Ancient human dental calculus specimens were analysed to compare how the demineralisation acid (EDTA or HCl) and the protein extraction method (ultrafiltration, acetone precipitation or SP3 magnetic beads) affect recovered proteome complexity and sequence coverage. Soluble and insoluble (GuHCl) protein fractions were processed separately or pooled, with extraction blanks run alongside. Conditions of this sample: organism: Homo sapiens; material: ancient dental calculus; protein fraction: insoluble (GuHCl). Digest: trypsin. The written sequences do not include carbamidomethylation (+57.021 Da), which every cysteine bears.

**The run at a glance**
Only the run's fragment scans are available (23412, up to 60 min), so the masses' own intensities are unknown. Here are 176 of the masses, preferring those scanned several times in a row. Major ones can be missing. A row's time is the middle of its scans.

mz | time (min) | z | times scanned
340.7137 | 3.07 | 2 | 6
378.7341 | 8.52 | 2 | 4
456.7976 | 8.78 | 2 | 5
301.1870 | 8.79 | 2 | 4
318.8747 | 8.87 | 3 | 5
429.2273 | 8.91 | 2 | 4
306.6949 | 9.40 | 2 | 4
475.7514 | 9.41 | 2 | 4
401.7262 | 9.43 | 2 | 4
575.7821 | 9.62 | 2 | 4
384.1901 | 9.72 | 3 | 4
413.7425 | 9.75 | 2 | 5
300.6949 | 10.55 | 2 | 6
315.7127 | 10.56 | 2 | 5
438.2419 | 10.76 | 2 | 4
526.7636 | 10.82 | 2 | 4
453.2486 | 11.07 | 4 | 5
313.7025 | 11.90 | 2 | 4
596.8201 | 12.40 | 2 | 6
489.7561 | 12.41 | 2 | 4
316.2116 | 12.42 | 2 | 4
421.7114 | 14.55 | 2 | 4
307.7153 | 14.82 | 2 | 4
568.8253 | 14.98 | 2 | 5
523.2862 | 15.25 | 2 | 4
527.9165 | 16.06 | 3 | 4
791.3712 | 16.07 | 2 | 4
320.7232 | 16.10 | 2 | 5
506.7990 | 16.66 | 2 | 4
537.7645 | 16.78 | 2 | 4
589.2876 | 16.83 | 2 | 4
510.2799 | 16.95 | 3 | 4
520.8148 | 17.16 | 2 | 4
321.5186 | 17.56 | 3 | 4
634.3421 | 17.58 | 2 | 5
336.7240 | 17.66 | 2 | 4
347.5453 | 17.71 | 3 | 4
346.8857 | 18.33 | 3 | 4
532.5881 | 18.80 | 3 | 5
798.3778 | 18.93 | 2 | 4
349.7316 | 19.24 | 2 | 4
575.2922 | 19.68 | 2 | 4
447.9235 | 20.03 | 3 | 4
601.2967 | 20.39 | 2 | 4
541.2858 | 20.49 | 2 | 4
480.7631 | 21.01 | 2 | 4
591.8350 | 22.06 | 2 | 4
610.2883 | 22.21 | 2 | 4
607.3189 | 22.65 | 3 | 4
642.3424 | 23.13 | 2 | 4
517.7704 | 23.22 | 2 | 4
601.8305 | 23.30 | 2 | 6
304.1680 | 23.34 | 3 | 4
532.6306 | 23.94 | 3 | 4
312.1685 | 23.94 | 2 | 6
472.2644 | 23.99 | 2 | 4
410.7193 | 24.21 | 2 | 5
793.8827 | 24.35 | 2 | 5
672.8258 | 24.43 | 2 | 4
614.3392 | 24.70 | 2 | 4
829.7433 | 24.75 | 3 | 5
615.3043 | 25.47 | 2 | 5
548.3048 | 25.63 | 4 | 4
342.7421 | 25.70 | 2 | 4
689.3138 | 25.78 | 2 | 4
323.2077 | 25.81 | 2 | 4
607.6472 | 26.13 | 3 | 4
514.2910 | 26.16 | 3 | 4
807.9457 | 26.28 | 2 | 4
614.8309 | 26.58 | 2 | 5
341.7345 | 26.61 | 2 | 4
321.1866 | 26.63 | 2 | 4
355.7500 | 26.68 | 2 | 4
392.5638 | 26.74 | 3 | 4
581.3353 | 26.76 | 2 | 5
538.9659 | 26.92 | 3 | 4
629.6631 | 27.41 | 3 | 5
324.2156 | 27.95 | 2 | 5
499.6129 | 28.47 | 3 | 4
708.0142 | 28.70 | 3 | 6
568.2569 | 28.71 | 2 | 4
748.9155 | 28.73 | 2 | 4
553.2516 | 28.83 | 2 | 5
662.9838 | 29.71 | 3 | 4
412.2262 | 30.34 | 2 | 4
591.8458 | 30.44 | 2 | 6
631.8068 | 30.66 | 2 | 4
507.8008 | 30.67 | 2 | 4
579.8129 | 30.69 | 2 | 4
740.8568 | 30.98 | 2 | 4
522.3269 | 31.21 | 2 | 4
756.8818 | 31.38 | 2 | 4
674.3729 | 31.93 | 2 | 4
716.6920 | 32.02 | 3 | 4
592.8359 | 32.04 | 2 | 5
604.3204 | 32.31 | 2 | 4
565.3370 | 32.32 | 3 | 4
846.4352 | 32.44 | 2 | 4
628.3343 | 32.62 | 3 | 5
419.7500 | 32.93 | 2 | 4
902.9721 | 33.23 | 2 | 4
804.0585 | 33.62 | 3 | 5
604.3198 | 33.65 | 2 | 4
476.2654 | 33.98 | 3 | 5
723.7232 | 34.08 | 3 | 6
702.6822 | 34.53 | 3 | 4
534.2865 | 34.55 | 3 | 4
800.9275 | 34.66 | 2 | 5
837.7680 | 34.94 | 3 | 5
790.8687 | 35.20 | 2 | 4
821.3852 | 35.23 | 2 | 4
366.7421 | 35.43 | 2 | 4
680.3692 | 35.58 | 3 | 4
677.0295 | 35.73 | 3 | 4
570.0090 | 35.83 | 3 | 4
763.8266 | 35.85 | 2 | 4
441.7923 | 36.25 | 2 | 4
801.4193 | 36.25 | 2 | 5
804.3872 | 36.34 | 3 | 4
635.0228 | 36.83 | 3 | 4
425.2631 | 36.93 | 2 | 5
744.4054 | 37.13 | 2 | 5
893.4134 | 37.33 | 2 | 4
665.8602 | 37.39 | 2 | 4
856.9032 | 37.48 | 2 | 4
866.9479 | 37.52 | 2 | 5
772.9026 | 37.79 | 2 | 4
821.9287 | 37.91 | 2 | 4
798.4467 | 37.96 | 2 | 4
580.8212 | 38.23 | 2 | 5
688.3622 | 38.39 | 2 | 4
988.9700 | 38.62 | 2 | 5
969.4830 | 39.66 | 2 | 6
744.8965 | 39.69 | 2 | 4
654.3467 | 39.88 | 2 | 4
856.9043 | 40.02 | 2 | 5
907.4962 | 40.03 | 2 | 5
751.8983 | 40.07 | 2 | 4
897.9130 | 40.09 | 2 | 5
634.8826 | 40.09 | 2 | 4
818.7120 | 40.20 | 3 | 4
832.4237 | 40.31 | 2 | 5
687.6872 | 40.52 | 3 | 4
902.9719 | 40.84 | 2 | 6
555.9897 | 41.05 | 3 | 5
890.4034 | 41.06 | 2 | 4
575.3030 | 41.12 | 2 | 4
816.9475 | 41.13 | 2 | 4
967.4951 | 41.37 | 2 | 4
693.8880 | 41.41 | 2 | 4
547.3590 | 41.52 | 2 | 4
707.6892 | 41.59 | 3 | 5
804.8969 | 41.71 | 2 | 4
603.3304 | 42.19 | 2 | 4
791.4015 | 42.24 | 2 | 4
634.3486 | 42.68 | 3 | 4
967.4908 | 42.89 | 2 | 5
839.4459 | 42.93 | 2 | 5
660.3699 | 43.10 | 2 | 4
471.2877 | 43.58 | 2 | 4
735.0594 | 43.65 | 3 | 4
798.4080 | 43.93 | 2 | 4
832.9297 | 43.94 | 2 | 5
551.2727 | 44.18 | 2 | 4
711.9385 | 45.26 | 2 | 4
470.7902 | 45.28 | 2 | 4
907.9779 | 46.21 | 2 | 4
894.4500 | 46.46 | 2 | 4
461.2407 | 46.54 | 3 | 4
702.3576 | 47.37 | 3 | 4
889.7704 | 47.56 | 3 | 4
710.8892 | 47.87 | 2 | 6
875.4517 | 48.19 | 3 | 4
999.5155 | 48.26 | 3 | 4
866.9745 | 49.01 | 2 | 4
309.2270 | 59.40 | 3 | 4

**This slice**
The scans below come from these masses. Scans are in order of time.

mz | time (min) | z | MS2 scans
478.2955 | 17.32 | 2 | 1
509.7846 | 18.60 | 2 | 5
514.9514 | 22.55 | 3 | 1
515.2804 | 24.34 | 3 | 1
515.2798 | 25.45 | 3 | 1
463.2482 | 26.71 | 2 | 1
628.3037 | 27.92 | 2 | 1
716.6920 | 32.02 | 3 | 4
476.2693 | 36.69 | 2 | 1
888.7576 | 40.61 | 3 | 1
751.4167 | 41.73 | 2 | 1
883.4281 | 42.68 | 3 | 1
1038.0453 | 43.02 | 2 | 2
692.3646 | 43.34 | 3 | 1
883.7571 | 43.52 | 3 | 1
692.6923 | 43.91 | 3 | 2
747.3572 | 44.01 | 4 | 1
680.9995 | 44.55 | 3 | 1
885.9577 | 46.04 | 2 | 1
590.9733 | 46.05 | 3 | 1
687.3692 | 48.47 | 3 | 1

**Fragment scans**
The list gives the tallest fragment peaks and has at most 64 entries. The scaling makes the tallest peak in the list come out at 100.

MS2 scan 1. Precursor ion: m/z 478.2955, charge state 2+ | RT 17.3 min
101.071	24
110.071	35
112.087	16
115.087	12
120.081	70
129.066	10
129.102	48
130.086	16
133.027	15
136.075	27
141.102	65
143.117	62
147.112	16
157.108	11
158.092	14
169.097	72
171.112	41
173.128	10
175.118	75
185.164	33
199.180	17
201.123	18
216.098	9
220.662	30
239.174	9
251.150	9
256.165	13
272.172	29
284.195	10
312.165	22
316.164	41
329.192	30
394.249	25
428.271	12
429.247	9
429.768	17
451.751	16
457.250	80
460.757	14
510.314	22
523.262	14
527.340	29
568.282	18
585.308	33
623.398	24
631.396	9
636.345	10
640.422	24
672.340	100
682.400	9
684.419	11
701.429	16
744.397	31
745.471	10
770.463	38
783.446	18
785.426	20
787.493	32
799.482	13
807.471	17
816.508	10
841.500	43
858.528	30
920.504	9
Potential peptides:
1. PAFLVRPR: high, 99%
Explained peaks:
ion	m/z
imm R-NH3	112.087
imm F	120.081
a2	141.102
y1-H2O	157.108
y1-NH3	158.092
b2	169.097
y1	175.118
y2	272.172
b3	316.164
y6^2	394.249
y3	428.271
b4	429.247
y7^2	429.768
y4	527.340
y5-NH3	623.398
y5	640.422
b6	684.419
y6-NH3	770.463
y6	787.493
y7-NH3	841.500
y7	858.528

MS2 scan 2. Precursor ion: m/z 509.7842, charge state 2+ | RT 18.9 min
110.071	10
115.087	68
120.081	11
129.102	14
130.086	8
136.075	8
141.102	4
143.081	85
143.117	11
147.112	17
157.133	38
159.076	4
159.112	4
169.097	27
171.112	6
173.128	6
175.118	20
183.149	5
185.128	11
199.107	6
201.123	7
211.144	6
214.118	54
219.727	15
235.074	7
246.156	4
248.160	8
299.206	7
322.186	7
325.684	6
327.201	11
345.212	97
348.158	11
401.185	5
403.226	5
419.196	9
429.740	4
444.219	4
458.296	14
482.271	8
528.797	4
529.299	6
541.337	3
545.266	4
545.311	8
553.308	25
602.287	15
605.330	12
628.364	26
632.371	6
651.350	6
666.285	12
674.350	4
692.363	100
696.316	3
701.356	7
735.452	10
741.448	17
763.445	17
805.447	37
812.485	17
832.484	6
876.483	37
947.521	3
Potential peptides:
1. AAALSM[+15.9949]IPTK: high, 99%
Explained peaks:
ion	m/z
a2	115.087
y1-H2O	129.102
y1-NH3	130.086
b2	143.081
y1	147.112
int(AL-CO)	157.133
int(PT-CO)	171.112
int(LS-CO)	173.128
int(IP-CO)	183.149
int(AL)	185.128
int(PT)	199.107
int(LS)	201.123
int(IP)	211.144
b3	214.118
int(SM[+15.9949])	235.074
y2	248.160
a4	299.206
b4	327.201
y3	345.212
int(LSM[+15.9949])	348.158
y7^2	403.226
int(ALSM[+15.9949])	419.196
y8-H2O^2	429.740
y4	458.296
y5-CH4SO	541.337
y5	605.330
y6-CH4SO	628.364
b7	674.350
y6	692.363
y7-CH4SO	741.448
y7	805.447
y8-CH4SO	812.485
y8	876.483
y9	947.521

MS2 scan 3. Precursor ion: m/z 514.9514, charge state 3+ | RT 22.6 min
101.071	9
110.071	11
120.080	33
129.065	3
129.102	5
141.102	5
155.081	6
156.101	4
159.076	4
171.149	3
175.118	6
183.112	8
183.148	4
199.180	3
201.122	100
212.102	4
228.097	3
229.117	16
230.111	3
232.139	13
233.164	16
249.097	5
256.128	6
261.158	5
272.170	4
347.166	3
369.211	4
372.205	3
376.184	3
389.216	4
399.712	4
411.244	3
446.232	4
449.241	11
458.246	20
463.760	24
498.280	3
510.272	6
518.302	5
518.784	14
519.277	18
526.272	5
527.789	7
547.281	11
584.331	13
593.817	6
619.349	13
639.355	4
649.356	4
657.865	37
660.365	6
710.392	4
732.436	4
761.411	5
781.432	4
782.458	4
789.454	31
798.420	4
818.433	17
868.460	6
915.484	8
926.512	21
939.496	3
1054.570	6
Potential peptides:
1. DLFIQHGLTTNRK: high, 99%
Explained peaks:
ion	m/z
imm Q	101.071
imm H	110.071
imm F	120.080
y1-H2O	129.102
a2	201.122
b2	229.117
int(LF-CO)	233.164
int(LF)	261.158
b3	376.184
int(FIQ)	389.216
y8^2	463.760
y4	518.302
y9-H2O^2	518.784
y9-NH3^2	519.277
int(FIQH)	526.272
y9^2	527.789
y10^2	584.331
y5	619.349
y11-NH3^2	649.356
y11^2	657.865
y6	732.436
y7	789.454
y8	926.512
y9	1054.570

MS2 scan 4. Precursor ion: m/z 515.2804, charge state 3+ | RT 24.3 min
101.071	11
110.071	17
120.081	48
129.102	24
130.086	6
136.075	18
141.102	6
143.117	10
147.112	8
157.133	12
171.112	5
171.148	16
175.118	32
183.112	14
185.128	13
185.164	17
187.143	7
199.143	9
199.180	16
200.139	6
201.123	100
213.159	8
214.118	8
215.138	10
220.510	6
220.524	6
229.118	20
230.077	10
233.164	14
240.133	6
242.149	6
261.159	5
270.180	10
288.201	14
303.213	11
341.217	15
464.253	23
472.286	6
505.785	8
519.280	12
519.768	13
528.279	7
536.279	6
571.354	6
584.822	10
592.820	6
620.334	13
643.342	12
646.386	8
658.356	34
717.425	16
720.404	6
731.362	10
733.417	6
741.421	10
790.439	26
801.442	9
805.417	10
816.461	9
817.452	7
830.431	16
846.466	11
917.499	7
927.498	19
Against scan 3, the neutral mass is about 0.99 Da heavier. Recurring here: scan 3's b2. Moved by the same mass, divided by the ion's charge: that scan's y5 to 620.334, y6 to 733.417, y7 to 790.439, y8 to 927.498, y8^2 to 464.253.
Potential peptides:
1. DLFIQHGLTTN[+0.9840]RK: high, 98%
Explained peaks:
ion	m/z
imm Q	101.071
imm H	110.071
imm F	120.081
y1-H2O	129.102
y1-NH3	130.086
int(GL-CO)	143.117
y1	147.112
int(GL)	171.112
int(LT-CO)	187.143
a2	201.123
int(LT)	215.138
b2	229.118
int(LF-CO)	233.164
int(IQ)	242.149
int(LF)	261.159
y2	303.213
y8^2	464.253
y9-NH3^2	519.768
y9^2	528.279
y10^2	584.822
y5	620.334
y11^2	658.356
y6	733.417
y7	790.439
y8	927.498

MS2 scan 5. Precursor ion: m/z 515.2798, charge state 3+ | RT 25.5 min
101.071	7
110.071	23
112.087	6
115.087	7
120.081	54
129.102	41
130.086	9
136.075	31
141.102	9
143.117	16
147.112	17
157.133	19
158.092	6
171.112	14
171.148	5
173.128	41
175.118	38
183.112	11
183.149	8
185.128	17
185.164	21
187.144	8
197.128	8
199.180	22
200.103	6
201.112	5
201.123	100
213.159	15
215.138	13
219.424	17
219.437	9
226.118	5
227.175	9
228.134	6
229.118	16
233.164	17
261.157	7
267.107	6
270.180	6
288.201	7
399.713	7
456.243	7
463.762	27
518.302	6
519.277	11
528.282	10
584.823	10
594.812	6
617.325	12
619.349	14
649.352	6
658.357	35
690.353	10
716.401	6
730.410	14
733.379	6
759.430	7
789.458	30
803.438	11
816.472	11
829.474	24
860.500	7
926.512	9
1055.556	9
Same precursor as scan 4. A modification may sit on another residue here, which would move the fragments between the two sites. Recurring here: that scan's b2, y1, y9^2, y10^2 and y11^2.
Potential peptides:
1. DLFIQ[+0.9840]HGLTTNRK: high, 99%
Explained peaks:
ion	m/z
imm H	110.071
imm R-NH3	112.087
imm F	120.081
y1-H2O	129.102
y1-NH3	130.086
int(GL-CO)	143.117
y1	147.112
int(GL)	171.112
int(LT-CO)	187.144
int(LT-H2O)	197.128
a2	201.123
int(LT)	215.138
b2	229.118
int(LF-CO)	233.164
int(LF)	261.157
int(Q[+0.9840]H)	267.107
y8^2	463.762
y4	518.302
y9-H2O^2	519.277
y9^2	528.282
y10^2	584.823
y5	619.349
y11-H2O^2	649.352
y11^2	658.357
b12-H2O^2	690.353
y7	789.458
y8	926.512
y9	1055.556

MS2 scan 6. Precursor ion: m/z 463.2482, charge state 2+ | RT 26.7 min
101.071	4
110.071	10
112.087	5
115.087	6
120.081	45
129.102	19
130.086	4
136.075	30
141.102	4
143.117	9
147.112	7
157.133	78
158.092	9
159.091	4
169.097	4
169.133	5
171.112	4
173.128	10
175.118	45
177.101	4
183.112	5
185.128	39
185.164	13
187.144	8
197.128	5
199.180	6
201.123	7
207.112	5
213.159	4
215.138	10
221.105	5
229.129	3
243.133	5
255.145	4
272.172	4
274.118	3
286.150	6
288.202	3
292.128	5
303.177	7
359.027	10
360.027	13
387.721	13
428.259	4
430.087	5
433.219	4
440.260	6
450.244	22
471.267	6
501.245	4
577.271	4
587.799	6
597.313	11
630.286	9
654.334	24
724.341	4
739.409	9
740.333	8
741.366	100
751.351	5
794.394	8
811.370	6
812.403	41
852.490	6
Potential peptides: unassigned

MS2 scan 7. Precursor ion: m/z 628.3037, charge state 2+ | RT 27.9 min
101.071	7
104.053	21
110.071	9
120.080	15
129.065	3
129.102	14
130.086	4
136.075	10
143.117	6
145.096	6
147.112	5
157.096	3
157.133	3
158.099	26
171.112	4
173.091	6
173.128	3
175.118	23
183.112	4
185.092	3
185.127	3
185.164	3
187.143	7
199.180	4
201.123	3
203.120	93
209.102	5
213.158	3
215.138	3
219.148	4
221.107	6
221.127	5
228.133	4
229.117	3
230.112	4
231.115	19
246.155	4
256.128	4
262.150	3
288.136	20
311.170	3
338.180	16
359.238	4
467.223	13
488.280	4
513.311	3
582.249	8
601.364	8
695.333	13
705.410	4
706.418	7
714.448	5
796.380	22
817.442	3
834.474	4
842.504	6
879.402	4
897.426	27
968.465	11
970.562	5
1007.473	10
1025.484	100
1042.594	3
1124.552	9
Potential peptides:
1. MVGATTLDEYR: high, 99%
Explained peaks:
ion	m/z
int(GA-CO)	101.071
imm M	104.053
int(GA)	129.065
int(VG-CO)	129.102
imm Y	136.075
int(AT-CO)	145.096
int(VG)	157.096
int(AT)	173.091
y1	175.118
int(TL-CO)	187.143
int(LD-CO)	201.123
a2	203.120
int(TL)	215.138
int(VGA)	228.133
int(LD)	229.117
int(GAT)	230.112
b2	231.115
b3	288.136
y2	338.180
y3	467.223
y4	582.249
y5	695.333
y6	796.380
y7	897.426
y8	968.465
y9-H2O	1007.473
y9	1025.484
y10	1124.552

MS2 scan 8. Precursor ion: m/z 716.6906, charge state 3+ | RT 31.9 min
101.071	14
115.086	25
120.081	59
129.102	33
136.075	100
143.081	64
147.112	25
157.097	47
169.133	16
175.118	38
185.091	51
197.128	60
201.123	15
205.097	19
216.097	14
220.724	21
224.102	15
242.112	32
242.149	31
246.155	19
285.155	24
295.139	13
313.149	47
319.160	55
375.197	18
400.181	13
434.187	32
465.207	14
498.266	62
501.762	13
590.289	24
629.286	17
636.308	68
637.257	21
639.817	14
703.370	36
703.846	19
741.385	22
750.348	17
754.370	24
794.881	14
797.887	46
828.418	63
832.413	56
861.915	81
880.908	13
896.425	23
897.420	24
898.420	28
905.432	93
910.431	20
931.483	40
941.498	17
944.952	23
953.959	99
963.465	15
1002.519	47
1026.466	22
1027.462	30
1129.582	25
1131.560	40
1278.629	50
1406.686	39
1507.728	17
Potential peptides:
1. AAVPSGASTGAFEAVELRDGDK: high, 99%
Explained peaks:
ion	m/z
a2	115.086
imm F	120.081
y1-H2O	129.102
b2	143.081
y1	147.112
int(PS-CO)	157.097
int(VP-CO)	169.133
int(PS)	185.091
int(VP)	197.128
int(SGA)	216.097
int(PSG-H2O)	224.102
int(PSG)	242.112
b3	242.149
int(PSGA)	313.149
y3	319.160
int(PSGAS)	400.181
y4	434.187
y9^2	501.762
y5	590.289
y19^3	636.308
y11^2	639.817
y6	703.370
y13^2	703.846
y14^2	754.370
y15^2	797.887
y7	832.413
y17^2	861.915
y18-H2O^2	896.425
y18^2	905.432
y8	931.483
y19-H2O^2	944.952
y19^2	953.959
y9	1002.519
y10	1131.560
y11	1278.629
y13	1406.686
y14	1507.728

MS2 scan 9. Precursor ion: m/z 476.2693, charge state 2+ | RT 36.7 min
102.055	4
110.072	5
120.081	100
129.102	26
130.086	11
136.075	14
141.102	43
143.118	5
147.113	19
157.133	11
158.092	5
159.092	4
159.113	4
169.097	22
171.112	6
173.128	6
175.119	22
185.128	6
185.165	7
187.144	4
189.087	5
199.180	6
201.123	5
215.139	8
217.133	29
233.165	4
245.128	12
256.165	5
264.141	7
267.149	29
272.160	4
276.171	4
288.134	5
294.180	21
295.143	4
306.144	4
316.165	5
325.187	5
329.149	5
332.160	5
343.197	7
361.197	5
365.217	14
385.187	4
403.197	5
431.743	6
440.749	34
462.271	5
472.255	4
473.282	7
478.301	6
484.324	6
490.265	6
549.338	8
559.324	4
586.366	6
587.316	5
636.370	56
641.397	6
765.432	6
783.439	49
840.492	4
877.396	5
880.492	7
Potential peptides:
1. APFSALAFK: high, 99%
Explained peaks:
ion	m/z
imm F	120.081
y1-H2O	129.102
y1-NH3	130.086
a2	141.102
y1	147.113
int(AL-CO)	157.133
b2	169.097
int(AL)	185.128
int(PF-CO)	217.133
int(PF)	245.128
int(ALA)	256.165
int(SAL)	272.160
y2-H2O	276.171
int(FSA-H2O)	288.134
y2	294.180
int(FSA)	306.144
b3	316.165
int(PFS)	332.160
int(SALA)	343.197
y3	365.217
b4-H2O	385.187
b4	403.197
y8-H2O^2	431.743
y8^2	440.749
y4	478.301
y5	549.338
a6	559.324
b6	587.316
y6	636.370
y7-H2O	765.432
y7	783.439
y8	880.492

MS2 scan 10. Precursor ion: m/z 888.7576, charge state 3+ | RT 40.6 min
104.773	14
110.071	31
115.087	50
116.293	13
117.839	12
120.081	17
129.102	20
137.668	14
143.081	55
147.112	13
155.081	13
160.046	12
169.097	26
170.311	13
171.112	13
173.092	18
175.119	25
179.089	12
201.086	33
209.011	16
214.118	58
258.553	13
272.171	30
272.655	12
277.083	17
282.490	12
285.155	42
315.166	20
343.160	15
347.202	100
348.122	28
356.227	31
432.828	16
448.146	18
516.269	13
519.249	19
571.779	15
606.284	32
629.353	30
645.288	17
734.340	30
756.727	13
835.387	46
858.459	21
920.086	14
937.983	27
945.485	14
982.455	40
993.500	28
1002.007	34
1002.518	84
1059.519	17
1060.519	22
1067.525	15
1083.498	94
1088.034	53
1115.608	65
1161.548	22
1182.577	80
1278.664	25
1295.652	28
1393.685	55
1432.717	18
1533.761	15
Potential peptides:
1. AAAEM[+15.9949]GEQLDVTHLVTFTQSGDTAR: high, 99%
Explained peaks:
ion	m/z
imm H	110.071
a2	115.087
imm F	120.081
b2	143.081
int(TA-H2O)	155.081
int(TA)	173.092
y1	175.119
int(AE)	201.086
b3	214.118
int(EM[+15.9949])	277.083
a4	315.166
b4	343.160
y3	347.202
int(AEM[+15.9949])	348.122
y5	519.249
y6	606.284
y7	734.340
y8	835.387
y9	982.455
y19^2	1059.519
y10	1083.498
y20^2	1088.034
y21^2	1161.548
y11	1182.577
y12	1295.652
y13	1432.717
y14	1533.761

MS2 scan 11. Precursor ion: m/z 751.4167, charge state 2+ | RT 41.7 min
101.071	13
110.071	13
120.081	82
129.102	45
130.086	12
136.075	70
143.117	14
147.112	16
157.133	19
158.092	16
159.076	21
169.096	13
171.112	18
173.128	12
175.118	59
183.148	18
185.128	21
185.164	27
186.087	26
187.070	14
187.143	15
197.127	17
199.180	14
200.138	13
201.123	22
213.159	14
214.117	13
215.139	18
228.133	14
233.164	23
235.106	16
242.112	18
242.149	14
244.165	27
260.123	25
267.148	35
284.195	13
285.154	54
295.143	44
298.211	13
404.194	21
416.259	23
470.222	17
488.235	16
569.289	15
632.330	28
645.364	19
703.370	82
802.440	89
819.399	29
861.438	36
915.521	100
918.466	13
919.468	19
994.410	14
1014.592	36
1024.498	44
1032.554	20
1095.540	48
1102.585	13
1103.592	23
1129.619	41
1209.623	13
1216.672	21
Potential peptides:
1. TGTLDVLVATDVAAR: high, 99%
Explained peaks:
ion	m/z
y1-NH3	158.092
b2	159.076
y1	175.118
b3-H2O	242.112
int(VAA)	242.149
b3	260.123
int(LVA)	284.195
y4	416.259
b5-H2O	470.222
b5	488.235
b6-H2O	569.289
y6	632.330
y7	703.370
y8	802.440
y9	915.521
y10	1014.592
y11	1129.619

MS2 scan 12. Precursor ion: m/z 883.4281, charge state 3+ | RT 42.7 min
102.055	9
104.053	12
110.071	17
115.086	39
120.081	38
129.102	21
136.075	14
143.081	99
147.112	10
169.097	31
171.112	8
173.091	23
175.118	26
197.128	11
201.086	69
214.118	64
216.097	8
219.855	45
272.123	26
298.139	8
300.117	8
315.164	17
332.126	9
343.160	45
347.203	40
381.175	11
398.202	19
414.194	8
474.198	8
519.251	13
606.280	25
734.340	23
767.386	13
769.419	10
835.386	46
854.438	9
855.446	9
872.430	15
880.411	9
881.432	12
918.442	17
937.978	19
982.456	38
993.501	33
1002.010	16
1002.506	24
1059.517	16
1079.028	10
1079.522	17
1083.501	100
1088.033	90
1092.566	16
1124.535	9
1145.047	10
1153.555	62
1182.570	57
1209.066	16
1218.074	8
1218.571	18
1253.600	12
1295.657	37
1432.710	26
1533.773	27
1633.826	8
Compared with scan 10, the neutral mass is about 15.99 Da lighter. The peaks in common include that scan's y9, y10, y11, y12, y13, y14, y19^2 and y20^2. Shifted by that mass, divided by the ion's charge: that scan's y21^2 to 1153.555.
Potential peptides:
1. AAAEMGEQLDVTHLVTFTQSGDTAR: high, 99%
Explained peaks:
ion	m/z
imm E	102.055
imm M	104.053
imm H	110.071
a2	115.086
imm F	120.081
b2	143.081
int(TA)	173.091
y1	175.118
int(AE)	201.086
b3	214.118
int(QS)	216.097
int(AAE)	272.123
a4	315.164
int(AEM)	332.126
b4	343.160
y3	347.203
b5	474.198
y5	519.251
y6	606.280
y7	734.340
y14^2	767.386
y8	835.386
y9	982.456
y19^2	1059.517
y20-H2O^2	1079.028
y20-NH3^2	1079.522
y10	1083.501
y20^2	1088.033
y21-NH3^2	1145.047
y21^2	1153.555
y11	1182.570
y22-H2O^2	1209.066
y22^2	1218.074
y22^2 isotope	1218.571
y23^2	1253.600
y12	1295.657
y13	1432.710
y14	1533.773

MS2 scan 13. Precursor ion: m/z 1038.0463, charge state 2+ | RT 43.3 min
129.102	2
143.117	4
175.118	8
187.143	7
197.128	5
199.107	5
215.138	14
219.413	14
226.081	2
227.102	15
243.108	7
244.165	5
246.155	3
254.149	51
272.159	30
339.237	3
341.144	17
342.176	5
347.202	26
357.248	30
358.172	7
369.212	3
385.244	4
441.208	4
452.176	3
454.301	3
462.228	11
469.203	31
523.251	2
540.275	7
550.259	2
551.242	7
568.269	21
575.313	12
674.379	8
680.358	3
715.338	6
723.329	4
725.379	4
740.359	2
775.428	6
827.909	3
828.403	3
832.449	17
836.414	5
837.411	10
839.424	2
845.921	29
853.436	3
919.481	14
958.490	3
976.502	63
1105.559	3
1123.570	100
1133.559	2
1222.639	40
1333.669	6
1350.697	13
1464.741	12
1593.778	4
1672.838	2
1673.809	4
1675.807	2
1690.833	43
Potential peptides:
1. ITGLPENQVFGSGTVLDTAR: high, 99%
Explained peaks:
ion	m/z
y1	175.118
a2	187.143
b2-H2O	197.128
int(PE-CO)	199.107
b2	215.138
int(PE)	227.102
int(NQ)	243.108
a3	244.165
y2	246.155
b3-H2O	254.149
b3	272.159
int(PEN)	341.144
int(NQV)	342.176
y3	347.202
a4	357.248
int(TGLP)	369.212
b4	385.244
y4	462.228
int(PENQ)	469.203
int(PENQV)	568.269
y5	575.313
y6	674.379
int(PENQVF)	715.338
b7	725.379
y7	775.428
y8	832.449
b8-NH3	836.414
y16-NH3^2	837.411
y16^2	845.921
b8	853.436
y9	919.481
y10-H2O	958.490
y10	976.502
y11-H2O	1105.559
y11	1123.570
y12	1222.639
y13-NH3	1333.669
y13	1350.697
y14	1464.741
y15	1593.778
y16-NH3	1673.809
y16	1690.833

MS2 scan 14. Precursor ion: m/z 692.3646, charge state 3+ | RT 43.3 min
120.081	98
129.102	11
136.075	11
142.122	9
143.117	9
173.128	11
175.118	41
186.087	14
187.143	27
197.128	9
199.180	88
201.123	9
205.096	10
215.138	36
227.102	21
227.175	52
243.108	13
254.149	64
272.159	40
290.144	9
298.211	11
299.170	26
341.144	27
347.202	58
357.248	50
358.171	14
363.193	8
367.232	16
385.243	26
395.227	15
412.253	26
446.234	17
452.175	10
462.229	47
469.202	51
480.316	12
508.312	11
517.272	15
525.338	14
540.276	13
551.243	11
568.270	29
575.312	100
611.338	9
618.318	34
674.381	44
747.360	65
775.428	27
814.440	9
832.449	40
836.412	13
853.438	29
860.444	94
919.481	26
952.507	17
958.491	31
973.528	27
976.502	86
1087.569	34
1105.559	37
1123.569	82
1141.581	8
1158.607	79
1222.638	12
Same neutral mass as scan 13, in a different charge state and at about the same time. Recurring here: scan 13's y5, y6, y7, y8, y9, y10, y11 and y12.
Potential peptides:
1. ITGLPENQVFGSGTVLDTAR: high, 99%
Explained peaks:
ion	m/z
imm F	120.081
int(TV-CO)	173.128
y1	175.118
a2	187.143
b2-H2O	197.128
int(TV)	201.123
int(FG)	205.096
b2	215.138
int(PE)	227.102
int(NQ)	243.108
b3-H2O	254.149
b3	272.159
int(PEN)	341.144
y3	347.202
a4	357.248
b4-H2O	367.232
b4	385.243
y4	462.229
int(PENQ)	469.202
int(PENQV)	568.270
y5	575.312
b6	611.338
y6	674.381
y7	775.428
y8-H2O	814.440
y8	832.449
b8-NH3	836.412
b8	853.438
y9	919.481
b9	952.507
y10-H2O	958.491
y10	976.502
y11-H2O	1105.559
y11	1123.569
y12	1222.638

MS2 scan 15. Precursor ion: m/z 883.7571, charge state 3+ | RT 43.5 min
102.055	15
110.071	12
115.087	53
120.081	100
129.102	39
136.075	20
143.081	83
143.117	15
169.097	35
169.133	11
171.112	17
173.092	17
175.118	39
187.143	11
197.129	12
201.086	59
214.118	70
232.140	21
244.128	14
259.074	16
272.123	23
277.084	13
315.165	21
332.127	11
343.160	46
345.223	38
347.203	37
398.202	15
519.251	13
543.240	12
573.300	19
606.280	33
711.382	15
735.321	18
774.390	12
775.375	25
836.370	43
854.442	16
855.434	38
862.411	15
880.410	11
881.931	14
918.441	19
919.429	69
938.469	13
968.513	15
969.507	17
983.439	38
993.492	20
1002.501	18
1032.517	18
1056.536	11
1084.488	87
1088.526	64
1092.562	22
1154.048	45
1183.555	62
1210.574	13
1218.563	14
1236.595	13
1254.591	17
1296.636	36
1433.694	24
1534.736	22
Compared with scan 12, the neutral mass is about 0.99 Da heavier. The peaks in common include scan 12's b2, b3, b4, y1, y3, y5 and y6. Shifted by that mass: scan 12's y7 to 735.321, y8 to 836.370, y9 to 983.439, y10 to 1084.488, y11 to 1183.555.
Potential peptides:
1. AAAEMGEQLDVTHLVTFTQ[+0.9840]SGDTAR: high, 99%
Explained peaks:
ion	m/z
imm E	102.055
imm H	110.071
a2	115.087
imm F	120.081
b2	143.081
int(TA)	173.092
y1	175.118
int(AE)	201.086
b3	214.118
int(AAE)	272.123
a4	315.165
int(AEM)	332.127
b4	343.160
y3	347.203
y5	519.251
y6	606.280
y7	735.321
y8	836.370
y9	983.439
y10	1084.488
y20^2	1088.526
y21^2	1154.048
y11	1183.555
y22^2	1218.563
y12	1296.636
y13	1433.694
y14	1534.736

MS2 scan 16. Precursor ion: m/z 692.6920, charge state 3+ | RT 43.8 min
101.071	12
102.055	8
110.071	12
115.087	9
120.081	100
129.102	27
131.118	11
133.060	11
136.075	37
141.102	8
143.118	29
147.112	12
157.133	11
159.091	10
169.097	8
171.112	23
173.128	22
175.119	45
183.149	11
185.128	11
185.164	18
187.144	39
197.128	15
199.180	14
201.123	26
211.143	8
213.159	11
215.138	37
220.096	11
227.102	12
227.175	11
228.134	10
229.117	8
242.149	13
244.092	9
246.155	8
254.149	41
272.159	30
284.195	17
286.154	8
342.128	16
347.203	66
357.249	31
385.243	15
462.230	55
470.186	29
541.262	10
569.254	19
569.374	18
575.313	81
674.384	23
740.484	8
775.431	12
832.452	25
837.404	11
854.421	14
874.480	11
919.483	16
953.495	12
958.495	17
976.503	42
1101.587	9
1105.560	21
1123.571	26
Against scan 13, the neutral mass is about 0.98 Da heavier. Recurring here: scan 13's y4, y5, y6, y7, y8, y9, y10 and y11. Moved by the same mass: scan 13's b8 to 854.421.
Potential peptides:
1. ITGLPENQ[+0.9840]VFGSGTVLDTAR: low, 50%
2. ITGLPEN[+0.9840]QVFGSGTVLDTAR: low, 45%
These differ only in where the modification sits.
Explained peaks (best match):
ion	m/z
imm E	102.055
imm F	120.081
int(GL-CO)	143.118
int(GL)	171.112
int(TV-CO)	173.128
y1	175.119
int(LP-CO)	183.149
int(VL-CO)	185.164
a2	187.144
b2-H2O	197.128
int(TV)	201.123
int(LP)	211.143
int(VL)	213.159
b2	215.138
int(PE)	227.102
int(Q[+0.9840]V)	229.117
int(EN)	244.092
y2	246.155
b3-H2O	254.149
b3	272.159
y3	347.203
a4	357.249
b4	385.243
y4	462.230
int(PENQ[+0.9840])	470.186
int(PENQ[+0.9840]V)	569.254
y5	575.313
y6	674.384
y7	775.431
y8	832.452
b8-NH3	837.404
b8	854.421
y9	919.483
b9	953.495
y10-H2O	958.495
y10	976.503
y11-H2O	1105.560
y11	1123.571

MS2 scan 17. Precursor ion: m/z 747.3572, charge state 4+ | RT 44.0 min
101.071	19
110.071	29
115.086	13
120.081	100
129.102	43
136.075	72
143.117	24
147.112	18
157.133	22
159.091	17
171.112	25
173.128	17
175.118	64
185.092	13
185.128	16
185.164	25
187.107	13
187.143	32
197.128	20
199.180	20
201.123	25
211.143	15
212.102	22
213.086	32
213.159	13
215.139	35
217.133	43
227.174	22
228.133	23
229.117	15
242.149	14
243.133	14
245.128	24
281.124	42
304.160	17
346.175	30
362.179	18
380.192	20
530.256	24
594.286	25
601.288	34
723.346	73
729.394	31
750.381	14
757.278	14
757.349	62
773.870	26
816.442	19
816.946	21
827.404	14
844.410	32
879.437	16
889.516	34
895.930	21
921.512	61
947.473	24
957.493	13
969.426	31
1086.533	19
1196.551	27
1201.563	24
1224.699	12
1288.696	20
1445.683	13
Potential peptides:
1. VLHDEYPDLNPFTPFDEIDKAPEER: high, 99%
Explained peaks:
ion	m/z
imm H	110.071
imm F	120.081
imm Y	136.075
y1	175.118
int(PD-CO)	185.092
a2	185.164
int(DL-CO)	201.123
int(NP)	212.102
int(PD)	213.086
b2	213.159
int(EI-CO)	215.139
int(PF-CO)	217.133
int(LN)	228.133
int(DL)	229.117
int(EI)	243.133
int(PF)	245.128
y2	304.160
int(PFT)	346.175
y4	530.256
b5	594.286
y5	601.288
y12^2	723.346
b6	757.349
y13^2	773.870
y7	844.410
y15^2	895.930
y8	957.493
b8	969.426
y9	1086.533
b10	1196.551
y10	1201.563
y12	1445.683

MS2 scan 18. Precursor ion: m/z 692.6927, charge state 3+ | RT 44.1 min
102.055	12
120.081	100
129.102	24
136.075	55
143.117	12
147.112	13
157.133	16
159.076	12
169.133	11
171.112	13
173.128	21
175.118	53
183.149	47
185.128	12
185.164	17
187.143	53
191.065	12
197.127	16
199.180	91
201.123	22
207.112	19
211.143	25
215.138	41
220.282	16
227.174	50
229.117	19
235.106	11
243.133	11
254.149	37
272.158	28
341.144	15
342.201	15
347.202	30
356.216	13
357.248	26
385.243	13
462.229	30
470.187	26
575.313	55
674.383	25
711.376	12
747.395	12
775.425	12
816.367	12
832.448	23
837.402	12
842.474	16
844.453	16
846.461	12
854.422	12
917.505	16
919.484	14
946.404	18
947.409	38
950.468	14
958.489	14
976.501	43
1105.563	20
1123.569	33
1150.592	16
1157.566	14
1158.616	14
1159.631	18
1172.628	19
Against scan 13, the neutral mass is about 0.98 Da heavier. The peaks in common include scan 13's y4, y5, y6, y7, y8, y9, y10 and y11. Moved by the same mass: that scan's b8 to 854.422.
Potential peptides:
1. ITGLPENQ[+0.9840]VFGSGTVLDTAR: low, 55%
2. ITGLPEN[+0.9840]QVFGSGTVLDTAR: low, 45%
These differ only in where the modification sits.
Explained peaks (best match):
ion	m/z
imm E	102.055
imm F	120.081
int(GL-CO)	143.117
int(TG)	159.076
int(GL)	171.112
int(TV-CO)	173.128
y1	175.118
int(LP-CO)	183.149
a2	187.143
b2-H2O	197.127
int(TV)	201.123
int(LP)	211.143
b2	215.138
int(Q[+0.9840]V)	229.117
b3-H2O	254.149
b3	272.158
int(PEN)	341.144
y3	347.202
a4	357.248
b4	385.243
y4	462.229
int(PENQ[+0.9840])	470.187
y5	575.313
y6	674.383
y7	775.425
y8	832.448
b8-NH3	837.402
b8	854.422
y9	919.484
y10-H2O	958.489
y10	976.501
y11-H2O	1105.563
y11	1123.569

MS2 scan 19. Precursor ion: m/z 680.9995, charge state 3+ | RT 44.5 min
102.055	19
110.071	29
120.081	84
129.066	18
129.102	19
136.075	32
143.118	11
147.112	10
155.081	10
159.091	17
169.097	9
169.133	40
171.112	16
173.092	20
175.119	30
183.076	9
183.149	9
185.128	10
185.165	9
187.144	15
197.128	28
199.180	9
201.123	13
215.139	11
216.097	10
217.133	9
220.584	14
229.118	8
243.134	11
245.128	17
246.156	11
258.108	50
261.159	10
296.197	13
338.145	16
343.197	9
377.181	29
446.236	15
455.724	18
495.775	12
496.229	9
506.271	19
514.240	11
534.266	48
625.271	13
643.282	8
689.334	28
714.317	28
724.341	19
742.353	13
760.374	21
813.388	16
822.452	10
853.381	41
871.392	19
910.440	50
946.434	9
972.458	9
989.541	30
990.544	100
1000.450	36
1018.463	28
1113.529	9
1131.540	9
Potential peptides:
1. EAGFTHVEFLPVAEHPFGG: high, 99%
Explained peaks:
ion	m/z
a1	102.055
imm H	110.071
imm F	120.081
int(AG)	129.066
int(VA-CO)	143.118
int(PV-CO)	169.133
int(VA)	171.112
a2	173.092
b2-H2O	183.076
int(PV)	197.128
int(VE-CO)	201.123
int(PF-CO)	217.133
int(VE)	229.118
int(PF)	245.128
b3	258.108
int(FL)	261.159
int(AEH)	338.145
y4	377.181
y9^2	455.724
y5	514.240
int(PVAEH)	534.266
b6-H2O	625.271
b6	643.282
y7	714.317
b7-H2O	724.341
b7	742.353
y8	813.388
b8-H2O	853.381
b8	871.392
y9	910.440
b9-H2O	1000.450
b9	1018.463
b10-H2O	1113.529
b10	1131.540

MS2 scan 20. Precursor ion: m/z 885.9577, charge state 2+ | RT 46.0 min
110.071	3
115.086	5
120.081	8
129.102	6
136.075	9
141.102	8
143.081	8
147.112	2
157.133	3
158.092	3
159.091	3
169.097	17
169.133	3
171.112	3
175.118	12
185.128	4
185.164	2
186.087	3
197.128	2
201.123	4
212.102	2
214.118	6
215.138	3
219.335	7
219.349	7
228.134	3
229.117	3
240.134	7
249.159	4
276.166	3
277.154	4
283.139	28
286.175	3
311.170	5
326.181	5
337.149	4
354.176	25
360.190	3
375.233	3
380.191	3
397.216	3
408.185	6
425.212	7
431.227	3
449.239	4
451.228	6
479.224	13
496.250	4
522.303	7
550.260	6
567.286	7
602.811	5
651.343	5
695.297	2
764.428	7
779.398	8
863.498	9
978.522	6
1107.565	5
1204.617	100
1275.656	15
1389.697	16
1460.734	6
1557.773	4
Potential peptides:
1. AAAPANAPEDVIEFVTR: high, 99%
Explained peaks:
ion	m/z
a2	115.086
imm F	120.081
int(AP-CO)	141.102
b2	143.081
y1-NH3	158.092
int(AP)	169.097
y1	175.118
int(AN)	186.087
int(VT)	201.123
b3	214.118
int(AAP)	240.134
y2	276.166
int(PAN)	283.139
b4	311.170
int(APAN)	354.176
y3	375.233
int(PANAP)	451.228
b6-NH3	479.224
b6	496.250
y4	522.303
b7-NH3	550.260
b7	567.286
y10^2	602.811
y5	651.343
y6	764.428
y14^2	779.398
y7	863.498
y8	978.522
y9	1107.565
y10	1204.617
y11	1275.656
y12	1389.697
y13	1460.734
y14	1557.773

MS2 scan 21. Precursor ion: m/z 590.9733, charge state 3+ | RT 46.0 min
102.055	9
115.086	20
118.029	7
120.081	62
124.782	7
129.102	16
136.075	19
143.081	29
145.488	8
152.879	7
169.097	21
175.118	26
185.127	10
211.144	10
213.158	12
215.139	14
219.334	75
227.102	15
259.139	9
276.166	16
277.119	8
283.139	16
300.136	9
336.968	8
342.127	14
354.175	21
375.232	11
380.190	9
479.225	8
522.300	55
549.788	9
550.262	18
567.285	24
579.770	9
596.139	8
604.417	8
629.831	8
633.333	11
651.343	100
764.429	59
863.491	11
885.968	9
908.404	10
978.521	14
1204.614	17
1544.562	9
Same neutral mass as scan 20, in a different charge state and at about the same time. The peaks in common include scan 20's y2, y3, y4, y5, y6, y7, y8 and y10.
Potential peptides:
1. AAAPANAPEDVIEFVTR: high, 99%
Explained peaks:
ion	m/z
imm E	102.055
a2	115.086
imm F	120.081
b2	143.081
int(AP)	169.097
y1	175.118
int(VI)	213.158
int(PE)	227.102
y2-NH3	259.139
y2	276.166
int(EF)	277.119
int(PAN)	283.139
int(PED)	342.127
int(APAN)	354.175
y3	375.232
b6-NH3	479.225
y4	522.300
b7-NH3	550.262
b7	567.285
y5-H2O	633.333
y5	651.343
y6	764.429
y7	863.491
b10	908.404
y8	978.521
y10	1204.614

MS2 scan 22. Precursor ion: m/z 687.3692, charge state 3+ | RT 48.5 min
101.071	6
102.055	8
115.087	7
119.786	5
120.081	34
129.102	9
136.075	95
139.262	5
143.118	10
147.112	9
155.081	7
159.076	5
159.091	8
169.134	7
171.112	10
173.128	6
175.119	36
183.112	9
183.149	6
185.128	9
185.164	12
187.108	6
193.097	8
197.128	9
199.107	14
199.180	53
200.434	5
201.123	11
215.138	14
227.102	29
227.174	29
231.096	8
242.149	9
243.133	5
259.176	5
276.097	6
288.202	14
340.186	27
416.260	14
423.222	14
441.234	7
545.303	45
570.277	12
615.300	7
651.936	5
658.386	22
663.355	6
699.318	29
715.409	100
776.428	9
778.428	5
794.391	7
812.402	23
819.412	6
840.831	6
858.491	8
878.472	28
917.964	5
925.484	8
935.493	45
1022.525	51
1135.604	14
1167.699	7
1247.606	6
Potential peptides:
1. ILPELTEELSGYGLEQLR: high, 99%
Explained peaks:
ion	m/z
imm Q	101.071
imm E	102.055
imm Y	136.075
int(GL-CO)	143.118
int(GL)	171.112
int(LS-CO)	173.128
y1	175.119
int(LS-H2O)	183.112
int(LT-H2O)	197.128
int(PE-CO)	199.107
a2	199.180
int(LS)	201.123
int(LT)	215.138
int(PE)	227.102
b2	227.174
int(TE)	231.096
int(QL)	242.149
int(EL)	243.133
y2	288.202
int(LPE)	340.186
y3	416.260
int(PELT)	441.234
y4	545.303
int(PELTE)	570.277
y5	658.386
int(PELTEE)	699.318
y6	715.409
b7-H2O	778.428
y7	878.472
b8	925.484
y8	935.493
y9	1022.525
y10	1135.604

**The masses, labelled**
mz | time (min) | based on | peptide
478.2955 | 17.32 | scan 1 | PAFLVRPR
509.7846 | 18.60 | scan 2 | AAALSM[+15.9949]IPTK
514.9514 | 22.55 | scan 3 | DLFIQHGLTTNRK
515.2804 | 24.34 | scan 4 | DLFIQHGLTTN[+0.9840]RK
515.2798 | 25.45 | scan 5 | DLFIQ[+0.9840]HGLTTNRK
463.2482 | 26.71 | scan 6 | unlabelled
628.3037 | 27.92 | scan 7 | MVGATTLDEYR
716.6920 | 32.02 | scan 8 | AAVPSGASTGAFEAVELRDGDK
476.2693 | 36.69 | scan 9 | APFSALAFK
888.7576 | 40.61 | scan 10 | AAAEM[+15.9949]GEQLDVTHLVTFTQSGDTAR
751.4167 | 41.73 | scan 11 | TGTLDVLVATDVAAR
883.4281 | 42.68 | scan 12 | AAAEMGEQLDVTHLVTFTQSGDTAR
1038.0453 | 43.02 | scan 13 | ITGLPENQVFGSGTVLDTAR
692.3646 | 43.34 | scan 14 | ITGLPENQVFGSGTVLDTAR
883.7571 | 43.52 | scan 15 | AAAEMGEQLDVTHLVTFTQ[+0.9840]SGDTAR
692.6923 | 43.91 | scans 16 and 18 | ITGLPENQ[+0.9840]VFGSGTVLDTAR (site uncertain)
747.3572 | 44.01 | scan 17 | VLHDEYPDLNPFTPFDEIDKAPEER
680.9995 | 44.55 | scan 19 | EAGFTHVEFLPVAEHPFGG
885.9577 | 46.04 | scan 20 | AAAPANAPEDVIEFVTR
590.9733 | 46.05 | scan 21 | AAAPANAPEDVIEFVTR
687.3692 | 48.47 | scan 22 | ILPELTEELSGYGLEQLR